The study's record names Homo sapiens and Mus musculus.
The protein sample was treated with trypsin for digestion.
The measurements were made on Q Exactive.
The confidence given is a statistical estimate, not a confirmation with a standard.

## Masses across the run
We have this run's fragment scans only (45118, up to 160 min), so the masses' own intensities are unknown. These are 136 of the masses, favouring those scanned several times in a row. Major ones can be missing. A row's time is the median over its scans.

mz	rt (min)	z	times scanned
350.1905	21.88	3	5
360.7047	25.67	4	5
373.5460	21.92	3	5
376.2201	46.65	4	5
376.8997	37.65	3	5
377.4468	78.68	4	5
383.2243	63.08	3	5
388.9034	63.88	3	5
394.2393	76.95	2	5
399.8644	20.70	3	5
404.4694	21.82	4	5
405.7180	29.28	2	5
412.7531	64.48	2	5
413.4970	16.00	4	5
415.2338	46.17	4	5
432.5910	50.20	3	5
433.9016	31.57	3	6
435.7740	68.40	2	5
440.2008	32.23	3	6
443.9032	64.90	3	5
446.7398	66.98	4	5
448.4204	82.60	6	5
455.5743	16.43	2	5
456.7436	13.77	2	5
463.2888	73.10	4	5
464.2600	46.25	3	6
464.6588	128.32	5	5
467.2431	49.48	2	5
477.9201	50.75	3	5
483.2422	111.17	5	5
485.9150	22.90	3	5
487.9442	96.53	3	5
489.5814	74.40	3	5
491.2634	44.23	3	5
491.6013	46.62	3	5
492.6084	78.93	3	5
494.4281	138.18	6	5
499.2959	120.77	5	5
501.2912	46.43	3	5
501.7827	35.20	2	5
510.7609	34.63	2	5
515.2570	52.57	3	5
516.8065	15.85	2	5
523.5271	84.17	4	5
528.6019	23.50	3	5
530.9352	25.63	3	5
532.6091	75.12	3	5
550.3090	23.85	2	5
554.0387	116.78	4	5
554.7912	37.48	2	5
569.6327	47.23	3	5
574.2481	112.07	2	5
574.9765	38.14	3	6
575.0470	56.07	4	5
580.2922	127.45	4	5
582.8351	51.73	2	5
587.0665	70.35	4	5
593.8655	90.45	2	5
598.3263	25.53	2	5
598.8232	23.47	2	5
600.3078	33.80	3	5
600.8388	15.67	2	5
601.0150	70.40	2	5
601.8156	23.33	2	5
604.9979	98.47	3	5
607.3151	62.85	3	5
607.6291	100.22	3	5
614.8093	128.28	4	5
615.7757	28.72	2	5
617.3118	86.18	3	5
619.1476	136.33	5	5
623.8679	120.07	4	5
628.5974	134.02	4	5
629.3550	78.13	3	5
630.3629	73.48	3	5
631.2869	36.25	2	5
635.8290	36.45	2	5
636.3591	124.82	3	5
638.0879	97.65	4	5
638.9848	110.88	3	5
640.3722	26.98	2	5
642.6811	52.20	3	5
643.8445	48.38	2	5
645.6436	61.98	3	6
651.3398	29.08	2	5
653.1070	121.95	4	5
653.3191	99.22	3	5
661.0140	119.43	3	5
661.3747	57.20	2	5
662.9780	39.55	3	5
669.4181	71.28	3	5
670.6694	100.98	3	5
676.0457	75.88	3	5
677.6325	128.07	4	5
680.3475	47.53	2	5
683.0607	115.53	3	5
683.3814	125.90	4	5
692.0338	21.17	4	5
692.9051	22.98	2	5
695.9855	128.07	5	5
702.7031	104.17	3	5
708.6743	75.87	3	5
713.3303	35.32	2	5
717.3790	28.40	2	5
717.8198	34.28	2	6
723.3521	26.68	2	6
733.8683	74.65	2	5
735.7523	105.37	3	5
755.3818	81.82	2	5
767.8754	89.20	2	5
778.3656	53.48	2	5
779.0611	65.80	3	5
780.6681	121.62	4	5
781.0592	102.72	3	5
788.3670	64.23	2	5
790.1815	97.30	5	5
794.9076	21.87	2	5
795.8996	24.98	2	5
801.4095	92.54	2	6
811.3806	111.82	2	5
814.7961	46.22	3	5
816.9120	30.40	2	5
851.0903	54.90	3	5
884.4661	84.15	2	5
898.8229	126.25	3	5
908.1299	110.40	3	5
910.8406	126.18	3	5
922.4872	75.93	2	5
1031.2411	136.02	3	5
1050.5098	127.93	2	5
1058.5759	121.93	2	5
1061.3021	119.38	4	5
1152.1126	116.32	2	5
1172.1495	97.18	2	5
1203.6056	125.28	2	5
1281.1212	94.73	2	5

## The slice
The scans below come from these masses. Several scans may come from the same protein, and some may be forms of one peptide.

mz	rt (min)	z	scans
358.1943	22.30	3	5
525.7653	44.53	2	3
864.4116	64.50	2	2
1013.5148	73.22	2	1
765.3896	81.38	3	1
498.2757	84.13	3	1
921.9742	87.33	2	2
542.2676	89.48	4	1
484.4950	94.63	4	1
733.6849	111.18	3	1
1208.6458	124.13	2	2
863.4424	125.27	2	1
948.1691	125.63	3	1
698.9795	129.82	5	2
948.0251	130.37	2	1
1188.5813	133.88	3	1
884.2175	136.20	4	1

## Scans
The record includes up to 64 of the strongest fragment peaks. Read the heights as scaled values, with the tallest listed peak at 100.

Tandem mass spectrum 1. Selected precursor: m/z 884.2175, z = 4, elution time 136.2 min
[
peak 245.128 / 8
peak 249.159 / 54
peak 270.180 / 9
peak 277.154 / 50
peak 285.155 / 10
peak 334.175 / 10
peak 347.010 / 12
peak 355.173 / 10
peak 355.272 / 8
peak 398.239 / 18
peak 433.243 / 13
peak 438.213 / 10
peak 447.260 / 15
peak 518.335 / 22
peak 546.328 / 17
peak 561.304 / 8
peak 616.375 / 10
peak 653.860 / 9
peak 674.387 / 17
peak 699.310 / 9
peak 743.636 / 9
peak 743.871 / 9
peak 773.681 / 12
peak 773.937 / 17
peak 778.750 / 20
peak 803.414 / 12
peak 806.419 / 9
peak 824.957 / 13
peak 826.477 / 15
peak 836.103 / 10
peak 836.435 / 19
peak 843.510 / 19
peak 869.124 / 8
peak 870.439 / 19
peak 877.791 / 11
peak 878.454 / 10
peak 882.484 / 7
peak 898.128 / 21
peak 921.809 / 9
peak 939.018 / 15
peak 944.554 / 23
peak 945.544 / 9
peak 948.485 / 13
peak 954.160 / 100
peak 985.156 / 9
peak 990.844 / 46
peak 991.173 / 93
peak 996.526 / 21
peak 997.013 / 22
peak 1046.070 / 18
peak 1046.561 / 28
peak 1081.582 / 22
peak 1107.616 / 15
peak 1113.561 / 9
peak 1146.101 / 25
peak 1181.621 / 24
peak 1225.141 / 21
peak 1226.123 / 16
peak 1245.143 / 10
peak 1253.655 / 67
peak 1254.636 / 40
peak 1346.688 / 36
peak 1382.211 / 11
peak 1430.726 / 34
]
Peptide call: YLLGVQPAWGSAEAVDIDRSVAQYTGGIAKLER
ID confidence: 0.99
From: Mitochondrial-processing peptidase subunit alpha (PMPCA, Q10713)
Labelled peaks: y5 (616.375) | y8 (843.510) | y9 (944.554) | y10 (1107.616) | y12++ (653.860) | y15++ (824.957) | y16++ (882.484) | y17++ (939.018) | y18++ (996.526) | y19++ (1046.070) | y20++ (1081.582) | y21++ (1146.101) | y22++ (1181.621) | y23++ (1225.141) | y24++ (1253.655) | y24+++ (836.103) | y25++ (1346.688) | y25+++ (898.128) | y26++ (1382.211) | y26+++ (921.809) | y27++ (1430.726) | y27+++ (954.160) | b2 (277.154) | b4 (447.260) | b5 (546.328) | b6 (674.387) | y8-NH3 (826.477) | y24-NH3++ (1245.143) | a2 (249.159) | a5 (518.335) | internal LGV (270.180) | internal GVQ (285.155) | internal LGVQ (398.239) | y24+++ M+1 (836.435)

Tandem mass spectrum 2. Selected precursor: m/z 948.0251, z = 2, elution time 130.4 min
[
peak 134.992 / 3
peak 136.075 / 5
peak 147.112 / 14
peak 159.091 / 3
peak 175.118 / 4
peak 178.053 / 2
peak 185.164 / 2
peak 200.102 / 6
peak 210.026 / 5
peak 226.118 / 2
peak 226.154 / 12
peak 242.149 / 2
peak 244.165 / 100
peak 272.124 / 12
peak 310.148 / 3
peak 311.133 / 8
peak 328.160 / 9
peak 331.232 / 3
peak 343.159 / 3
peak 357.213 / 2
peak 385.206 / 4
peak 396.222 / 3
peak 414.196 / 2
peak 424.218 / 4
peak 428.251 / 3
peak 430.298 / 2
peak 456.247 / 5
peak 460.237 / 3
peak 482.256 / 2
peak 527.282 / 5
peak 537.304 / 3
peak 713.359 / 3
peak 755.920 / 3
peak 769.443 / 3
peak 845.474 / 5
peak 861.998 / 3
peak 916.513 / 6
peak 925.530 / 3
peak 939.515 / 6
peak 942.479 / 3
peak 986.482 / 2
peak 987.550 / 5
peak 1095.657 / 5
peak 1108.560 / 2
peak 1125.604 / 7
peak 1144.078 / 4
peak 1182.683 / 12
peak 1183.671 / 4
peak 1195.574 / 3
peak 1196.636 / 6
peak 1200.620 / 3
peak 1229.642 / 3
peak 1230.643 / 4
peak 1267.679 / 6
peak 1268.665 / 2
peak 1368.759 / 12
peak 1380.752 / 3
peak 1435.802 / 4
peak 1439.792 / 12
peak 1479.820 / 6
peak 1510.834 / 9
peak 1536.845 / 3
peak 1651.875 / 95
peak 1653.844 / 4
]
Peptide call: GDVLAAWSGIRPLVTDPK
ID confidence: 0.99
From: Glycerol-3-phosphate dehydrogenase, mitochondrial (GPD2, P43304)
Labelled peaks: y1 (147.112) | y2 (244.165) | y4 (460.237) | y7 (769.443) | y10 (1095.657) | y11 (1182.683) | y12 (1368.759) | y13 (1439.792) | y14 (1510.834) | y14++ (755.920) | y16++ (861.998) | b3 (272.124) | b4 (385.206) | b5 (456.247) | b6 (527.282) | b7 (713.359) | b14 (1435.802) | b15 (1536.845) | b16 (1651.875) | y2-H2O (226.154) | a4 (357.213) | a5 (428.251) | parent-NH3++ (939.515) | imm. W (159.091)
Looks chimeric with: QAQILASEAEKAEQINQAAGEASAVLAK/3 at m/z 947.17, with b2 (200.102) | b3 (328.160) | y3 (331.232) | y4 (430.298) | y9 (845.474) | y10 (916.513) | y11 (987.550) | y13 (1229.642)

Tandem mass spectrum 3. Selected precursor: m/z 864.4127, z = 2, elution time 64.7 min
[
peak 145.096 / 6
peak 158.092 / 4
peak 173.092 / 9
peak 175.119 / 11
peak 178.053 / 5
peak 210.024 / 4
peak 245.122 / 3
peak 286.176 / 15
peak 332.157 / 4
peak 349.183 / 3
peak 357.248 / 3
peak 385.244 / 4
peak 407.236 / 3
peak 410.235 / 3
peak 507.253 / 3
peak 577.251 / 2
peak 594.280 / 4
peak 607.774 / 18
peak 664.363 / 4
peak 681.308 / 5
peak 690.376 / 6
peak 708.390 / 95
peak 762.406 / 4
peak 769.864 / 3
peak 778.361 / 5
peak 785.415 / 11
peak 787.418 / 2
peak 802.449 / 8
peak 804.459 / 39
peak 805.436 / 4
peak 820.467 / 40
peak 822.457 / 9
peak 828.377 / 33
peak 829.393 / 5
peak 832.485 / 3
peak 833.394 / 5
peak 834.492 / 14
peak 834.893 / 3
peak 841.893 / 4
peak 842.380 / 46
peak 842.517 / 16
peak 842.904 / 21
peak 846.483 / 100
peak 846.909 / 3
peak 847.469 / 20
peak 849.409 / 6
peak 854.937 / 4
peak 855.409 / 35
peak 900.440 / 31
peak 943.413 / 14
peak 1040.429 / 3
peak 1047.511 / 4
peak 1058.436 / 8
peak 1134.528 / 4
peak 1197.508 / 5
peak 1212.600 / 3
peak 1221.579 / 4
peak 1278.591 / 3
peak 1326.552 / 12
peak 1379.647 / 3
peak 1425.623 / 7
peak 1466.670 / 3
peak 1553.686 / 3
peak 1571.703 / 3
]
Peptide call: TALVERDDFSSGTSSR
ID confidence: 0.99
From: Glycerol-3-phosphate dehydrogenase, mitochondrial (GPD2, P43304)
Labelled peaks: y1 (175.119) | y3 (349.183) | y5 (507.253) | y6 (594.280) | y7 (681.308) | y8 (828.377) | y9 (943.413) | y10 (1058.436) | y11++ (607.774) | y14++ (778.361) | b2 (173.092) | b3 (286.176) | b4 (385.244) | b7 (785.415) | b8 (900.440) | b9 (1047.511) | b10 (1134.528) | b11 (1221.579) | b12 (1278.591) | b13 (1379.647) | b14 (1466.670) | b15 (1553.686) | y1-NH3 (158.092) | y2-NH3 (245.122) | y3-NH3 (332.157) | y6-NH3 (577.251) | y10-H2O (1040.429) | y11-NH3 (1197.508) | y12-NH3 (1326.552) | y13-NH3 (1425.623) | y14-NH3++ (769.864) | a2 (145.096) | a4 (357.248) | parent-H2O++ (855.409)

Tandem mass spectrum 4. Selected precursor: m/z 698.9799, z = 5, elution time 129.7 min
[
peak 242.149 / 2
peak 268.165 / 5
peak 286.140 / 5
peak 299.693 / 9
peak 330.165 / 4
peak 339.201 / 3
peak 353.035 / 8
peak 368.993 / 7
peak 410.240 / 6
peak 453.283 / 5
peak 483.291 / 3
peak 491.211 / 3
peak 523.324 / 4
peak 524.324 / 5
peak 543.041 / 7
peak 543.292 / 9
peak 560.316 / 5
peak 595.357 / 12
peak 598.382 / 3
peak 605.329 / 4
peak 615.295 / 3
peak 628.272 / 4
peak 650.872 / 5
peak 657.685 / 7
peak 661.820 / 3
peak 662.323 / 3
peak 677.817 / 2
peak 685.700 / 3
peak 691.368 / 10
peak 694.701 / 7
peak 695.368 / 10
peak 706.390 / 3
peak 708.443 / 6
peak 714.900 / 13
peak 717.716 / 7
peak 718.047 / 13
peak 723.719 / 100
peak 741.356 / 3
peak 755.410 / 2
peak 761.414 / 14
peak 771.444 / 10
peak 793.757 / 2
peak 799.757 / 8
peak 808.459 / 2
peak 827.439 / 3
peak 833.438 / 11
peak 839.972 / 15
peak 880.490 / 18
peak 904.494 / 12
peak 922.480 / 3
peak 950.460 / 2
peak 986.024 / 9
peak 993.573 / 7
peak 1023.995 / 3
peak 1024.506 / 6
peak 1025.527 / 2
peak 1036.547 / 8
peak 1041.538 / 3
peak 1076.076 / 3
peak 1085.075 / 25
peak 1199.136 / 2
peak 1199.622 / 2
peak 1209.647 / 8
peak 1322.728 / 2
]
Peptide call: GKPAVAALGDLTDLPTYEHIQTALSSKDGRLPR
ID confidence: 0.99
From: Mitochondrial-processing peptidase subunit alpha (PMPCA, Q10713)
Labelled peaks: y5 (598.382) | y5++ (299.693) | y12++ (650.872) | y13++ (714.900) | y14++ (771.444) | y15++ (839.972) | y15+++ (560.316) | y16++ (904.494) | y17++ (986.024) | y17+++ (657.685) | y18++ (1036.547) | y18+++ (691.368) | y19++ (1085.075) | y19+++ (723.719) | y20+++ (761.414) | y21++ (1199.136) | y21+++ (799.757) | y22+++ (833.438) | b5 (453.283) | b6 (524.324) | b7 (595.357) | b8 (708.443) | b10 (880.490) | b11 (993.573) | b13 (1209.647) | b13++ (605.329) | b14 (1322.728) | y13-NH3++ (706.390) | y19-H2O++ (1076.076) | internal IQ (242.149) | internal PAV (268.165) | internal LGD (286.140) | internal DLT (330.165) | internal PAVA (339.201) | internal PAVAA (410.240) | internal PTYE (491.211) | internal PAVAAL (523.324) | internal PTYEH (628.272) | internal PTYEHI (741.356)

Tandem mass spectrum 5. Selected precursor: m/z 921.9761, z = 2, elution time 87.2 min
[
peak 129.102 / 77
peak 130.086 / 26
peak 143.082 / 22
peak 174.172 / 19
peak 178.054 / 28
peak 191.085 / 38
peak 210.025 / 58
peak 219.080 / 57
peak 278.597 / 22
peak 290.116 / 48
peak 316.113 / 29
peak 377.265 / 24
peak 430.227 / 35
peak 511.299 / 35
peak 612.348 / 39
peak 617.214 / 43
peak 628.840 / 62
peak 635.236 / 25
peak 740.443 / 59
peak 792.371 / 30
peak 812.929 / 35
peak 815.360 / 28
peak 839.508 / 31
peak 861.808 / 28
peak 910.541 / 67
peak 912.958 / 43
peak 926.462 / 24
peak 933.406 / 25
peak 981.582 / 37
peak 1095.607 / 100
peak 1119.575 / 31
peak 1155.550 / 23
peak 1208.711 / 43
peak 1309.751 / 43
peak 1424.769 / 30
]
Peptide call: SMAEDTINAAVKTHNLK
ID confidence: 0.99
From: Glycerol-3-phosphate dehydrogenase, mitochondrial (GPD2, P43304)
Labelled peaks: y4 (511.299) | y5 (612.348) | y6 (740.443) | y7 (839.508) | y8 (910.541) | y9 (981.582) | y10 (1095.607) | y11 (1208.711) | y12 (1309.751) | y13 (1424.769) | y15++ (812.929) | b2 (219.080) | b3 (290.116) | b6 (635.236) | b9 (933.406) | b15++ (792.371) | y1-H2O (129.102) | y1-NH3 (130.086) | b6-H2O (617.214) | a2 (191.085) | parent-H2O++ (912.958) | internal AA (143.082) | internal AED (316.113)

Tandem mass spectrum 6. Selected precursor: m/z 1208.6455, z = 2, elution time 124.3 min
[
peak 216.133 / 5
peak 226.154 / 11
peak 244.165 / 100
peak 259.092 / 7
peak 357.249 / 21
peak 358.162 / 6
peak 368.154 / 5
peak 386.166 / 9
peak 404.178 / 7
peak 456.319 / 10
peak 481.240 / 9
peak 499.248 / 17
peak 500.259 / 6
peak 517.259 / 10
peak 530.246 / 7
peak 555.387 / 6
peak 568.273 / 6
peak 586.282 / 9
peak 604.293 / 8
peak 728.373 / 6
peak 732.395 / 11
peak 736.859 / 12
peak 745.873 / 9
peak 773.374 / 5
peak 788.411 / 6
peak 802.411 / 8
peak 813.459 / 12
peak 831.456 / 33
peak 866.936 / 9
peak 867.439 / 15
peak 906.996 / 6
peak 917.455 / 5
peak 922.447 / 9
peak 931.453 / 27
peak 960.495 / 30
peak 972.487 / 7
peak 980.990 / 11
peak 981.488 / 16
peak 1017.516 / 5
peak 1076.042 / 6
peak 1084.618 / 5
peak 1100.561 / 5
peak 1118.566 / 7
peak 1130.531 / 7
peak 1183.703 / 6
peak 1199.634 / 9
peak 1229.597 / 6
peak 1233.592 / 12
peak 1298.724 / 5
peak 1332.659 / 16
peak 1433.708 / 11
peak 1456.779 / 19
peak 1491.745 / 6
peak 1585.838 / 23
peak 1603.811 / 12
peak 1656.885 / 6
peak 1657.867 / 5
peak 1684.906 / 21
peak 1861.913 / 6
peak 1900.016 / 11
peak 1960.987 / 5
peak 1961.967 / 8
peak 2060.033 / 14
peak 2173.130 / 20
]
Peptide call: SGSATLSKVEGTDVTGIEEVVIPK
ID confidence: 0.99
From: Small ribosomal subunit protein mS39 (PTCD3, Q96EY7)
Labelled peaks: y2 (244.165) | y3 (357.249) | y4 (456.319) | y5 (555.387) | y7 (813.459) | y10 (1084.618) | y11 (1183.703) | y12 (1298.724) | y14 (1456.779) | y15 (1585.838) | y16 (1684.906) | y17++ (906.996) | y18 (1900.016) | b5 (404.178) | b6 (517.259) | b7 (604.293) | b8 (732.395) | b9 (831.456) | b10 (960.495) | b11 (1017.516) | b12 (1118.566) | b13 (1233.592) | b14 (1332.659) | b15 (1433.708) | b16++ (745.873) | b17 (1603.811) | b17++ (802.411) | b18++ (866.936) | b19 (1861.913) | b19++ (931.453) | b20 (1960.987) | b20++ (980.990) | b21 (2060.033) | b22 (2173.130) | y2-H2O (226.154) | b5-H2O (386.166) | b6-H2O (499.248) | b7-H2O (586.282) | b12-H2O (1100.561) | b16-H2O++ (736.859) | b19-H2O++ (922.447) | b20-NH3++ (972.487) | parent-H2O++ (1199.634) | internal SK (216.133) | internal EE (259.092) | internal EEV (358.162) | b18++ M+1 (867.439) | b20++ M+1 (981.488)

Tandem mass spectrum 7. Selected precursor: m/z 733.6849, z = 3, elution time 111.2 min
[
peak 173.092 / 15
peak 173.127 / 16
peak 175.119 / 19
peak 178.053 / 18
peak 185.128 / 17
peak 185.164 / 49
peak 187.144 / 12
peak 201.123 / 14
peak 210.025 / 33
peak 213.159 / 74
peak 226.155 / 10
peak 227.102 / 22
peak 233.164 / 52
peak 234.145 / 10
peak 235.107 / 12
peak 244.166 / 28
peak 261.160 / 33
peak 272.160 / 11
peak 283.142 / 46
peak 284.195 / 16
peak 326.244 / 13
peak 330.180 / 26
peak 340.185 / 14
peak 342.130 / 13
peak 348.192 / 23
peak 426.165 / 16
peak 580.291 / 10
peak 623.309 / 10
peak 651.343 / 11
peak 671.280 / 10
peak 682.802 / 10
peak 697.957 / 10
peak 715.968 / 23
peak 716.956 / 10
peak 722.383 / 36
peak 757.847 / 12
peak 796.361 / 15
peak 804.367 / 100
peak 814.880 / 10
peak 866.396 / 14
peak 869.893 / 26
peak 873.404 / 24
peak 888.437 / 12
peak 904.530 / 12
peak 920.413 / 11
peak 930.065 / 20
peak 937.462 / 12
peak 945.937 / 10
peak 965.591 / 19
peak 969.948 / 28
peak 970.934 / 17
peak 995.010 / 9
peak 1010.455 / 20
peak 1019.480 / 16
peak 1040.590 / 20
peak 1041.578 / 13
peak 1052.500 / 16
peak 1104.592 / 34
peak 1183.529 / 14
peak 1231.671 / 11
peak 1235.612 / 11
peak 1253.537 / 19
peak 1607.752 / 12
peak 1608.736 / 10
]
Peptide call: IFSLMPEKNEHSYCTMIR
ID confidence: 0.99
From: Small ribosomal subunit protein mS39 (PTCD3, Q96EY7)
Labelled peaks: y1 (175.119) | y5 (623.309) | y7 (873.404) | y8 (1010.455) | y10 (1253.537) | y13 (1607.752) | y13++ (804.367) | y14++ (869.893) | y16++ (969.948) | b2 (261.160) | b3 (348.192) | y11-NH3++ (682.802) | b3-H2O (330.180) | a2 (233.164)

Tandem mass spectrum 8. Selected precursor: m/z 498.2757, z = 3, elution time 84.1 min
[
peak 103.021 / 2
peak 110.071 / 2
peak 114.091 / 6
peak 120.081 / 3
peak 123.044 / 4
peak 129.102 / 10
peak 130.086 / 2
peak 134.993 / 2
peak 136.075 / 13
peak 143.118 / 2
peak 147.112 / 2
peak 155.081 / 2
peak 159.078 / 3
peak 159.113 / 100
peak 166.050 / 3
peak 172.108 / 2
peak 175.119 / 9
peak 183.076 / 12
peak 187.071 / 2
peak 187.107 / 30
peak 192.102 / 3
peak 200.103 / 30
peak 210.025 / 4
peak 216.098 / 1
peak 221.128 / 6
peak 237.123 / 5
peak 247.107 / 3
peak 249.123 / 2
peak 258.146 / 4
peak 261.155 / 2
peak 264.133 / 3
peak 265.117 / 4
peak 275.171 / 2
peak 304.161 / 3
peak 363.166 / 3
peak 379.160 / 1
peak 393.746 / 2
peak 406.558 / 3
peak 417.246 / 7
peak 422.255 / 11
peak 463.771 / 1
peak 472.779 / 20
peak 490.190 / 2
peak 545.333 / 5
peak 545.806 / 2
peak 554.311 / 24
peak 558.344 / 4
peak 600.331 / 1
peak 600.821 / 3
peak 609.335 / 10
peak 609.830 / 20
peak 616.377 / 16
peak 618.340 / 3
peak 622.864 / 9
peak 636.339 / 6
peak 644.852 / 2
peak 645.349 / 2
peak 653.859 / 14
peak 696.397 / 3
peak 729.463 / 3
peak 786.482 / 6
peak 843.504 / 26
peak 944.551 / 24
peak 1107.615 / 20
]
Relative to scan 1, the neutral mass is about 2041.04 Da lighter. Shared peaks include that scan's y5, y8, y9, y10 and y12++.
Peptide call: SVAQYTGGIAKLER
ID confidence: 0.99
From: Mitochondrial-processing peptidase subunit alpha (PMPCA, Q10713)
Labelled peaks: y1 (175.119) | y2 (304.161) | y3 (417.246) | y5 (616.377) | y6 (729.463) | y7 (786.482) | y7++ (393.746) | y8 (843.504) | y8++ (422.255) | y9 (944.551) | y9++ (472.779) | y10 (1107.615) | y10++ (554.311) | y11++ (618.340) | y12++ (653.859) | b2 (187.107) | b3 (258.146) | y9-H2O++ (463.771) | y11-H2O++ (609.335) | y11-NH3++ (609.830) | y12-H2O++ (644.852) | y12-NH3++ (645.349) | a2 (159.113) | internal TG (159.078) | internal AQ-CO (172.108) | internal AQ (200.103) | internal TGG (216.098) | internal YT-CO (237.123) | internal YT-H2O (247.107) | internal YT (265.117) | internal AQY (363.166) | internal YTGG (379.160) | imm. Y (136.075)

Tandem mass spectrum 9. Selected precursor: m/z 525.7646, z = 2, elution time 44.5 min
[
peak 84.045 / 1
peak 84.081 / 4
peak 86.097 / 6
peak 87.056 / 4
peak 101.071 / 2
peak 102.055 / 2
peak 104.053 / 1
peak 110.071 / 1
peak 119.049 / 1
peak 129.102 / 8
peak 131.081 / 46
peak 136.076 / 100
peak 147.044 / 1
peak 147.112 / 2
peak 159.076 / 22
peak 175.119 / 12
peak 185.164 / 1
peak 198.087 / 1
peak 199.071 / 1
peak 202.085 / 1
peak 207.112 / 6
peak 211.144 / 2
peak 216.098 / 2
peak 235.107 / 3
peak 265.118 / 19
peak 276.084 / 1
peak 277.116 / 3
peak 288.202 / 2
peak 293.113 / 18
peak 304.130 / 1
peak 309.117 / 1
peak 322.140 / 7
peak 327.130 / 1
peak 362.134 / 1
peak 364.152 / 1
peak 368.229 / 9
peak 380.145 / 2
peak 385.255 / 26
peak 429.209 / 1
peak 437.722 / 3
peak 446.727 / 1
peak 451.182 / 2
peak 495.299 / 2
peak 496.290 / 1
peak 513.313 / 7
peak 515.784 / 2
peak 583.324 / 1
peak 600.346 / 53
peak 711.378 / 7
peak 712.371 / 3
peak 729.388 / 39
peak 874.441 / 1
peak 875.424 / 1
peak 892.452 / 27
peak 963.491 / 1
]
Peptide call: SAYESQPIR
ID confidence: 0.99
From: Small ribosomal subunit protein mS39 (PTCD3, Q96EY7)
Labelled peaks: y1 (175.119) | y2 (288.202) | y3 (385.255) | y4 (513.313) | y5 (600.346) | y6 (729.388) | y7 (892.452) | y7++ (446.727) | y8 (963.491) | b2 (159.076) | b3 (322.140) | b4 (451.182) | y3-NH3 (368.229) | y4-H2O (495.299) | y4-NH3 (496.290) | y5-NH3 (583.324) | y6-H2O (711.378) | y7-H2O (874.441) | y7-NH3 (875.424) | y7-H2O++ (437.722) | b3-H2O (304.130) | a2 (131.081) | internal SQ-H2O (198.087) | internal AY-CO (207.112) | internal PI (211.144) | internal SQ (216.098) | internal AY (235.107) | internal YE-CO (265.118) | internal YE (293.113) | internal YES-H2O (362.134) | internal AYE (364.152) | internal YES (380.145) | imm. E-H2O (84.045) | imm. L/I (86.097) | imm. Q (101.071) | imm. E (102.055) | imm. Y (136.076)

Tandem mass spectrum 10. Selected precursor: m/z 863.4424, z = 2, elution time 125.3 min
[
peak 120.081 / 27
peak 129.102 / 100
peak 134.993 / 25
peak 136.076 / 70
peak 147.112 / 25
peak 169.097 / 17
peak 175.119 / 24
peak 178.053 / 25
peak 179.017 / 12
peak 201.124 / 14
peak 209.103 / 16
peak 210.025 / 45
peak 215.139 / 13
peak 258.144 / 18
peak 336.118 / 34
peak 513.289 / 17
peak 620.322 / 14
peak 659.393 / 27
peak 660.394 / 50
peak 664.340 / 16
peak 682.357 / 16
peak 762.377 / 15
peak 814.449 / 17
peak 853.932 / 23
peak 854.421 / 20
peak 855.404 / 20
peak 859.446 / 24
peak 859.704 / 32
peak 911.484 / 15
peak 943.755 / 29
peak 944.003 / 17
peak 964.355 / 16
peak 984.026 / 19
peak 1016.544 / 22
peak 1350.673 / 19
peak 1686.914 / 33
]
Peptide call: not identified

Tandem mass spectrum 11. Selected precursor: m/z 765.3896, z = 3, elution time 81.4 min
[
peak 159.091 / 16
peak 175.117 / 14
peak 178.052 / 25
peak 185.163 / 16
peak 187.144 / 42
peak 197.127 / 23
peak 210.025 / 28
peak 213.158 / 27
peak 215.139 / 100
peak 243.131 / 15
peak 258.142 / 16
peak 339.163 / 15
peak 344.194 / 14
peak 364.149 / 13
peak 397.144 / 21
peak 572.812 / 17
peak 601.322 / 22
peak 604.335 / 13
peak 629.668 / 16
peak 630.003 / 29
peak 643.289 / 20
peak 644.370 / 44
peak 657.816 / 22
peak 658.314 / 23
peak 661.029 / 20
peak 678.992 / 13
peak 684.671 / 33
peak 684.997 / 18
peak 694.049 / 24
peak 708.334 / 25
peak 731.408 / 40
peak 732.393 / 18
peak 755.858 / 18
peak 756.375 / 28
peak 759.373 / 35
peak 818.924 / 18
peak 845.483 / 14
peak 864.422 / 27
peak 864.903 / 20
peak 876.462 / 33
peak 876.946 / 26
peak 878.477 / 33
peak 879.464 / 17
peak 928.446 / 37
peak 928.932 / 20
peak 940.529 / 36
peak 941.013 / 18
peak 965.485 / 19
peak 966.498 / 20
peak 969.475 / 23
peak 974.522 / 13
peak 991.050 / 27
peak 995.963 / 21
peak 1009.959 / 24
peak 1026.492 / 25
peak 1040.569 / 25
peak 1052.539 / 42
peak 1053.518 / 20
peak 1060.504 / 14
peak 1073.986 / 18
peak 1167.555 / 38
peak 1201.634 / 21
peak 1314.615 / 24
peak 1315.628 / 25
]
Peptide call: ELNWDDYKKQEQLETARK
ID confidence: 0.90
From: Glycerol-3-phosphate dehydrogenase, mitochondrial (GPD2, P43304)
Labelled peaks: y5 (604.335) | y7 (845.483) | y8 (974.522) | y13++ (818.924) | y14++ (876.462) | y15++ (969.475) | y16++ (1026.492) | y16+++ (684.671) | b2 (243.131) | b3-H2O (339.163) | a2 (215.139) | parent-H2O+++ (759.373) | imm. W (159.091)

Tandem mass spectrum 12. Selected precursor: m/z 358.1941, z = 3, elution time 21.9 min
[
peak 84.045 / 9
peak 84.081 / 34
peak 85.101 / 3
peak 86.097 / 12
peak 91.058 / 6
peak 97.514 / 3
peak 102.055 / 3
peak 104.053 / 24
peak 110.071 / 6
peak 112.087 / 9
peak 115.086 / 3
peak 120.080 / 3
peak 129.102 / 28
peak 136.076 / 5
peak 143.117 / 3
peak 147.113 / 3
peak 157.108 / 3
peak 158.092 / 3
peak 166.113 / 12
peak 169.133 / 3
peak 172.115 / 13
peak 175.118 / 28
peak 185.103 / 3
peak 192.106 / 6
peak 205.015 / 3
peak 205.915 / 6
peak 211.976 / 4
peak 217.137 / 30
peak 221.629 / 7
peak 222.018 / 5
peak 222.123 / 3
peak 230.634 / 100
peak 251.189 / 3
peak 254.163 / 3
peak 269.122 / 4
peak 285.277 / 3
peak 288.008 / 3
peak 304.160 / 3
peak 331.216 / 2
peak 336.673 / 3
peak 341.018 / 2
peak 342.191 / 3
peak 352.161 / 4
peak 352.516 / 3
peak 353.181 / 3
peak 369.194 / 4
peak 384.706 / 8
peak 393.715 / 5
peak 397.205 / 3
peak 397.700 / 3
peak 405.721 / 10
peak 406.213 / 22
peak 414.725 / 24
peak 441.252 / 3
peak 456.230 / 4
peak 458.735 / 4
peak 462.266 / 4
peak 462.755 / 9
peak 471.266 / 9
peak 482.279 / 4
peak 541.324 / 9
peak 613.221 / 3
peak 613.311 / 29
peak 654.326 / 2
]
Peptide call: MLPRDERR
ID confidence: 0.99
From: Reticulocalbin-1 (RCN1, Q15293)
Labelled peaks: y1 (175.118) | y2 (331.216) | y2++ (166.113) | y3++ (230.634) | y6++ (414.725) | y7++ (471.266) | b5 (613.311) | y1-H2O (157.108) | y1-NH3 (158.092) | y3-H2O++ (221.629) | y3-NH3++ (222.123) | y6-H2O++ (405.721) | y6-NH3++ (406.213) | y7-H2O++ (462.266) | y7-NH3++ (462.755) | a2 (217.137) | parent-NH3+++ (352.516) | internal PRDER (654.326) | imm. E-H2O (84.045) | imm. L/I (86.097) | imm. E (102.055) | imm. M (104.053) | imm. R-NH3 (112.087)

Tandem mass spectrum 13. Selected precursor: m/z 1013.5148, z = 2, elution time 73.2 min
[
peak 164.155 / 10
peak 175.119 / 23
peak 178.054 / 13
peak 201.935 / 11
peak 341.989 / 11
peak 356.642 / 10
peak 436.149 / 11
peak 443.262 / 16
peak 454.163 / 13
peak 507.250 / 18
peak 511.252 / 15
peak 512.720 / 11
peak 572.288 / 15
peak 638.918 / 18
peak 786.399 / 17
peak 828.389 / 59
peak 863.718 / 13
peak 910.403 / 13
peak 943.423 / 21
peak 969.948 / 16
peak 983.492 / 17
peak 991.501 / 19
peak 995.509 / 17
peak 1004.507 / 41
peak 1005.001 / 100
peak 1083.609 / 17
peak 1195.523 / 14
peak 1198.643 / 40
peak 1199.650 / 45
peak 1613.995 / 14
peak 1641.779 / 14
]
Compared with scan 3, the neutral mass is about 298.20 Da heavier. Shared peaks include scan 3's y1, y5, y8 and y9. Shifted by that mass: that scan's b7 to 1083.609 (b10 here), b8 to 1198.643 (b11 here).
Peptide call: GLKTALVERDDFSSGTSSR
ID confidence: 0.60
Also possible: another sequence or form, 0.40
From: Glycerol-3-phosphate dehydrogenase, mitochondrial (GPD2, P43304), if the peptide is right
Labelled peaks: y1 (175.119) | y5 (507.250) | y8 (828.389) | y9 (943.423) | b10 (1083.609) | b11 (1198.643) | parent-H2O++ (1004.507) | parent-NH3++ (1005.001) | b11 M+1 (1199.650)

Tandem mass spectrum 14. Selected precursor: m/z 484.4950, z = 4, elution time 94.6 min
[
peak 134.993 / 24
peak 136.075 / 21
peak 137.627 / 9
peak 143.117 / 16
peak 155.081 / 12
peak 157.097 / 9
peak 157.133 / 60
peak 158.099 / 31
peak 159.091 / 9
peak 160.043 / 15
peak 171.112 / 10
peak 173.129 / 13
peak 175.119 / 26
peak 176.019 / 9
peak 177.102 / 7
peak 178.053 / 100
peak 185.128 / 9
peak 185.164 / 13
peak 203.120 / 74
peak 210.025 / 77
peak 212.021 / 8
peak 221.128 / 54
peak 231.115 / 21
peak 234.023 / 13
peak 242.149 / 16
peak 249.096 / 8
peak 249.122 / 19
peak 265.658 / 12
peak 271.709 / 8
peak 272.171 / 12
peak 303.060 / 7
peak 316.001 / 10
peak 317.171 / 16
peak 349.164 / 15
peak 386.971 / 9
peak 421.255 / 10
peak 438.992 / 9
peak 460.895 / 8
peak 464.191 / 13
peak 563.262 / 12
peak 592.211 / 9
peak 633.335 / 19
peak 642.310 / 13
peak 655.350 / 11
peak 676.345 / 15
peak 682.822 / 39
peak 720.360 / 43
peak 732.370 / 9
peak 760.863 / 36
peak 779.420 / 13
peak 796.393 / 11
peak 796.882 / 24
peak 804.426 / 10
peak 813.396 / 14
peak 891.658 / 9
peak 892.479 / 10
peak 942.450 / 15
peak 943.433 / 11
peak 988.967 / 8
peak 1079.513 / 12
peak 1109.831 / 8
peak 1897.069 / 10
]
Peptide call: MVLAGVGVEHEHLVDCAR
ID confidence: 0.99
From: Mitochondrial-processing peptidase subunit alpha (PMPCA, Q10713)
Labelled peaks: y1 (175.119) | y3 (349.164) | y4 (464.191) | y5 (563.262) | y6 (676.345) | y7 (813.396) | y8 (942.450) | y9 (1079.513) | y12++ (682.822) | y13++ (732.370) | y14++ (760.863) | y15++ (796.393) | b2 (231.115) | a2 (203.120) | internal LAG (242.149)

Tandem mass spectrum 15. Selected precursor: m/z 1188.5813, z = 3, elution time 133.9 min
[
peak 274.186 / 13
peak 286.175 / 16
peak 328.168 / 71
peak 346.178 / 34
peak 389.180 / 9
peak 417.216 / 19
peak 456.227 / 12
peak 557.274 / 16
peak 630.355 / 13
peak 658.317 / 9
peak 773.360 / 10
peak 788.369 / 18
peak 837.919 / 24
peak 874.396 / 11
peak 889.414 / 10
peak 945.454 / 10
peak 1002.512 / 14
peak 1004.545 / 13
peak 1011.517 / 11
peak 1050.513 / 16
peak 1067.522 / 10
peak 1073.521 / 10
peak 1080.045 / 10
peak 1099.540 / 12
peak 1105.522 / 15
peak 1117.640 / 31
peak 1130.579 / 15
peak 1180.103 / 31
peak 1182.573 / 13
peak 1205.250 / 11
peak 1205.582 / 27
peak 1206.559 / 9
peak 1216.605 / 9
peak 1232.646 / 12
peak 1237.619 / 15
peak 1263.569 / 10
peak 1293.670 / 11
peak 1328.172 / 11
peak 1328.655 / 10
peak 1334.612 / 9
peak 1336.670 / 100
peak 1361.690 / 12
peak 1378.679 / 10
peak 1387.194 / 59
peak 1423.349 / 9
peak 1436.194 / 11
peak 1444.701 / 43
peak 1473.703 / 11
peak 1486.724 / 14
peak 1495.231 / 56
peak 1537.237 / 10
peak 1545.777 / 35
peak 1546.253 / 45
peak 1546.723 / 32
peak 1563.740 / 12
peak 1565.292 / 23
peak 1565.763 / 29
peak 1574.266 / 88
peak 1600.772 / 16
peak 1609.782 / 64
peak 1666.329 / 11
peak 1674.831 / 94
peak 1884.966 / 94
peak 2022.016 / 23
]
Peptide call: MTIAGTTDTPTDVTHHPIPSEEDINFILNEVR
ID confidence: 0.99
From: Glycerol-3-phosphate dehydrogenase, mitochondrial (GPD2, P43304)
Labelled peaks: y2 (274.186) | y5 (630.355) | y8 (1004.545) | y9 (1117.640) | y10 (1232.646) | y11 (1361.690) | y14 (1674.831) | y14++ (837.919) | y16 (1884.966) | y17 (2022.016) | y17++ (1011.517) | y18++ (1080.045) | y19++ (1130.579) | y20++ (1180.103) | y21++ (1237.619) | y23++ (1336.670) | y24++ (1387.194) | y25++ (1444.701) | y26++ (1495.231) | y28++ (1574.266) | y29++ (1609.782) | y29+++ (1073.521) | y30++ (1666.329) | b3 (346.178) | b4 (417.216) | b18++ (945.454) | y12-NH3 (1473.703) | y17-H2O++ (1002.512) | y23-NH3++ (1328.172) | y24-NH3++ (1378.679) | y25-NH3++ (1436.194) | y26-NH3++ (1486.724) | y27-NH3++ (1537.237) | y28-NH3++ (1565.763) | y29-H2O++ (1600.772) | b3-H2O (328.168) | b5-H2O (456.227) | b6-H2O (557.274) | b7-H2O (658.317) | b9-H2O (874.396) | parent-H2O+++ (1182.573) | internal TIA (286.175)

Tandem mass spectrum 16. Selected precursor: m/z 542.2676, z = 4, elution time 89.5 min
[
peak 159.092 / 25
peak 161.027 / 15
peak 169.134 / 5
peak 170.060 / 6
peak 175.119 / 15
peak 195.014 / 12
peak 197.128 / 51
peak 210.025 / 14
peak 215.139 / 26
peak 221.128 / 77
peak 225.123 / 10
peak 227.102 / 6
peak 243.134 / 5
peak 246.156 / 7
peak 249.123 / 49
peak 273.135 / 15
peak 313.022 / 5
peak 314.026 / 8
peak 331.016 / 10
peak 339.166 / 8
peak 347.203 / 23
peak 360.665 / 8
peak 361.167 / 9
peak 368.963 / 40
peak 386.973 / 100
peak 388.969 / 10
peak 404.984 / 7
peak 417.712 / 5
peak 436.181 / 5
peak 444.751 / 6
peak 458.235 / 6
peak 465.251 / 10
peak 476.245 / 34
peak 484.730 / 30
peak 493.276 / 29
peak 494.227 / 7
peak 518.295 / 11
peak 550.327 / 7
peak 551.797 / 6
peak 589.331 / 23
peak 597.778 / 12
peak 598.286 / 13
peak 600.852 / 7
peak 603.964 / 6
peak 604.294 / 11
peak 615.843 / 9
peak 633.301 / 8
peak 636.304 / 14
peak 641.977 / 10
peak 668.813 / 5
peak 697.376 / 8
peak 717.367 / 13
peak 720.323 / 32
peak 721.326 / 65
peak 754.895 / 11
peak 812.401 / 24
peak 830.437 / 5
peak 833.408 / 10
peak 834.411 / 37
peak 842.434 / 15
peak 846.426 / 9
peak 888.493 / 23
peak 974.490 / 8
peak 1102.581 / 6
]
Compared with scan 11, this peptide measures about 128.11 Da lighter. Recurring here: scan 11's b2. Shifted by that mass, divided by the ion's charge: that scan's y8 to 846.426 (y7 here), y14++ to 812.401 (y13++ here), y16+++ to 641.977 (y15+++ here).
Peptide call: ELNWDDYKKQEQLETAR
ID confidence: 0.99
From: Glycerol-3-phosphate dehydrogenase, mitochondrial (GPD2, P43304)
Labelled peaks: y1 (175.119) | y2 (246.156) | y3 (347.203) | y4 (476.245) | y5 (589.331) | y7 (846.426) | y8 (974.490) | y9 (1102.581) | y9++ (551.797) | y10++ (615.843) | y11++ (697.376) | y11+++ (465.251) | y12++ (754.895) | y13++ (812.401) | y14+++ (603.964) | y15+++ (641.977) | b2 (243.134) | y4-H2O (458.235) | b2-H2O (225.123) | b3-H2O (339.166) | a2 (215.139) | imm. W (159.092) | y14+++ M+1 (604.294)

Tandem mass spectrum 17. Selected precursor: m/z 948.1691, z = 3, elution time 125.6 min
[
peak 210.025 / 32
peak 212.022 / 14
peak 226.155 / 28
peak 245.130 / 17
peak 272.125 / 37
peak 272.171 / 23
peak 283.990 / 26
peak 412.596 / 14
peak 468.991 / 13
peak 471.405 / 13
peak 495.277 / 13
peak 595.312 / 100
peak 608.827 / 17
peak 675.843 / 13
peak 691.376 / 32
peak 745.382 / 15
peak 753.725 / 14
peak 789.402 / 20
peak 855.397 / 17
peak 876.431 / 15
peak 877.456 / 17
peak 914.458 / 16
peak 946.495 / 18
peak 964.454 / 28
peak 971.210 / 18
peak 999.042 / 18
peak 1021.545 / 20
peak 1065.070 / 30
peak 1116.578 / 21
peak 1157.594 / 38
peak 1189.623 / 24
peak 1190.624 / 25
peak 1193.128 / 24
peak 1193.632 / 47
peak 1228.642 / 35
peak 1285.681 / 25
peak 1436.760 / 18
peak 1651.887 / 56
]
Peptide call: GDVLAAWSGIRPLVTDPKSADTQSISR isolated at M+2
ID confidence: 0.90
From: Glycerol-3-phosphate dehydrogenase, mitochondrial (GPD2, P43304)
Labelled peaks: y6 (691.376) | y9 (964.454) | y11 (1189.623) | y11++ (595.312) | y21++ (1157.594) | y22++ (1193.128) | y23++ (1228.642) | b3 (272.125) | b16 (1651.887) | y11 M+1 (1190.624) | y22++ M+1 (1193.632)

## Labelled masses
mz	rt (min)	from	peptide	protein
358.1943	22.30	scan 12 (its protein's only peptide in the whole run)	MLPRDERR	RCN1 (rests on one peptide)
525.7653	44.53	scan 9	SAYESQPIR	PTCD3
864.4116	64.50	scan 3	TALVERDDFSSGTSSR	GPD2
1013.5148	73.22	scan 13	GLKTALVERDDFSSGTSSR (uncertain)	GPD2, if the peptide is right
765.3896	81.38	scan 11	ELNWDDYKKQEQLETARK	GPD2
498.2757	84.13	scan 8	SVAQYTGGIAKLER	PMPCA
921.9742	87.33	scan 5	SMAEDTINAAVKTHNLK	GPD2
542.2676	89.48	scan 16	ELNWDDYKKQEQLETAR	GPD2
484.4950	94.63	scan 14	MVLAGVGVEHEHLVDCAR	PMPCA
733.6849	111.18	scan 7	IFSLMPEKNEHSYCTMIR	PTCD3
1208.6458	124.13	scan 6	SGSATLSKVEGTDVTGIEEVVIPK	PTCD3
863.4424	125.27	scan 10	unlabelled	-
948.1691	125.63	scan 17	GDVLAAWSGIRPLVTDPKSADTQSISR isolated at M+2	GPD2
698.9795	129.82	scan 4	GKPAVAALGDLTDLPTYEHIQTALSSKDGRLPR	PMPCA
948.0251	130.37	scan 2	GDVLAAWSGIRPLVTDPK	GPD2
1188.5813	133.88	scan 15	MTIAGTTDTPTDVTHHPIPSEEDINFILNEVR	GPD2
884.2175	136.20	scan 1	YLLGVQPAWGSAEAVDIDRSVAQYTGGIAKLER	PMPCA

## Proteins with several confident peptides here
- Scans 1, 4, 8 and 14: 4 peptides of Mitochondrial-processing peptidase subunit alpha (PMPCA, Q10713). These scans cover residues 251-268, 270-302 and 487-519 of its 525 residues.
- Scans 2, 3, 5, 11, 15, 16 and 17: 7 peptides of Glycerol-3-phosphate dehydrogenase, mitochondrial (GPD2, P43304). These scans cover residues 95-110, 349-380, 392-418, 442-458 and 580-597 of its 727 residues. Scan 13 may belong here too.
- Scans 6, 7 and 9: 3 peptides of Small ribosomal subunit protein mS39 (PTCD3, Q96EY7). These scans cover residues 38-61, 247-264 and 557-565 of its 689 residues.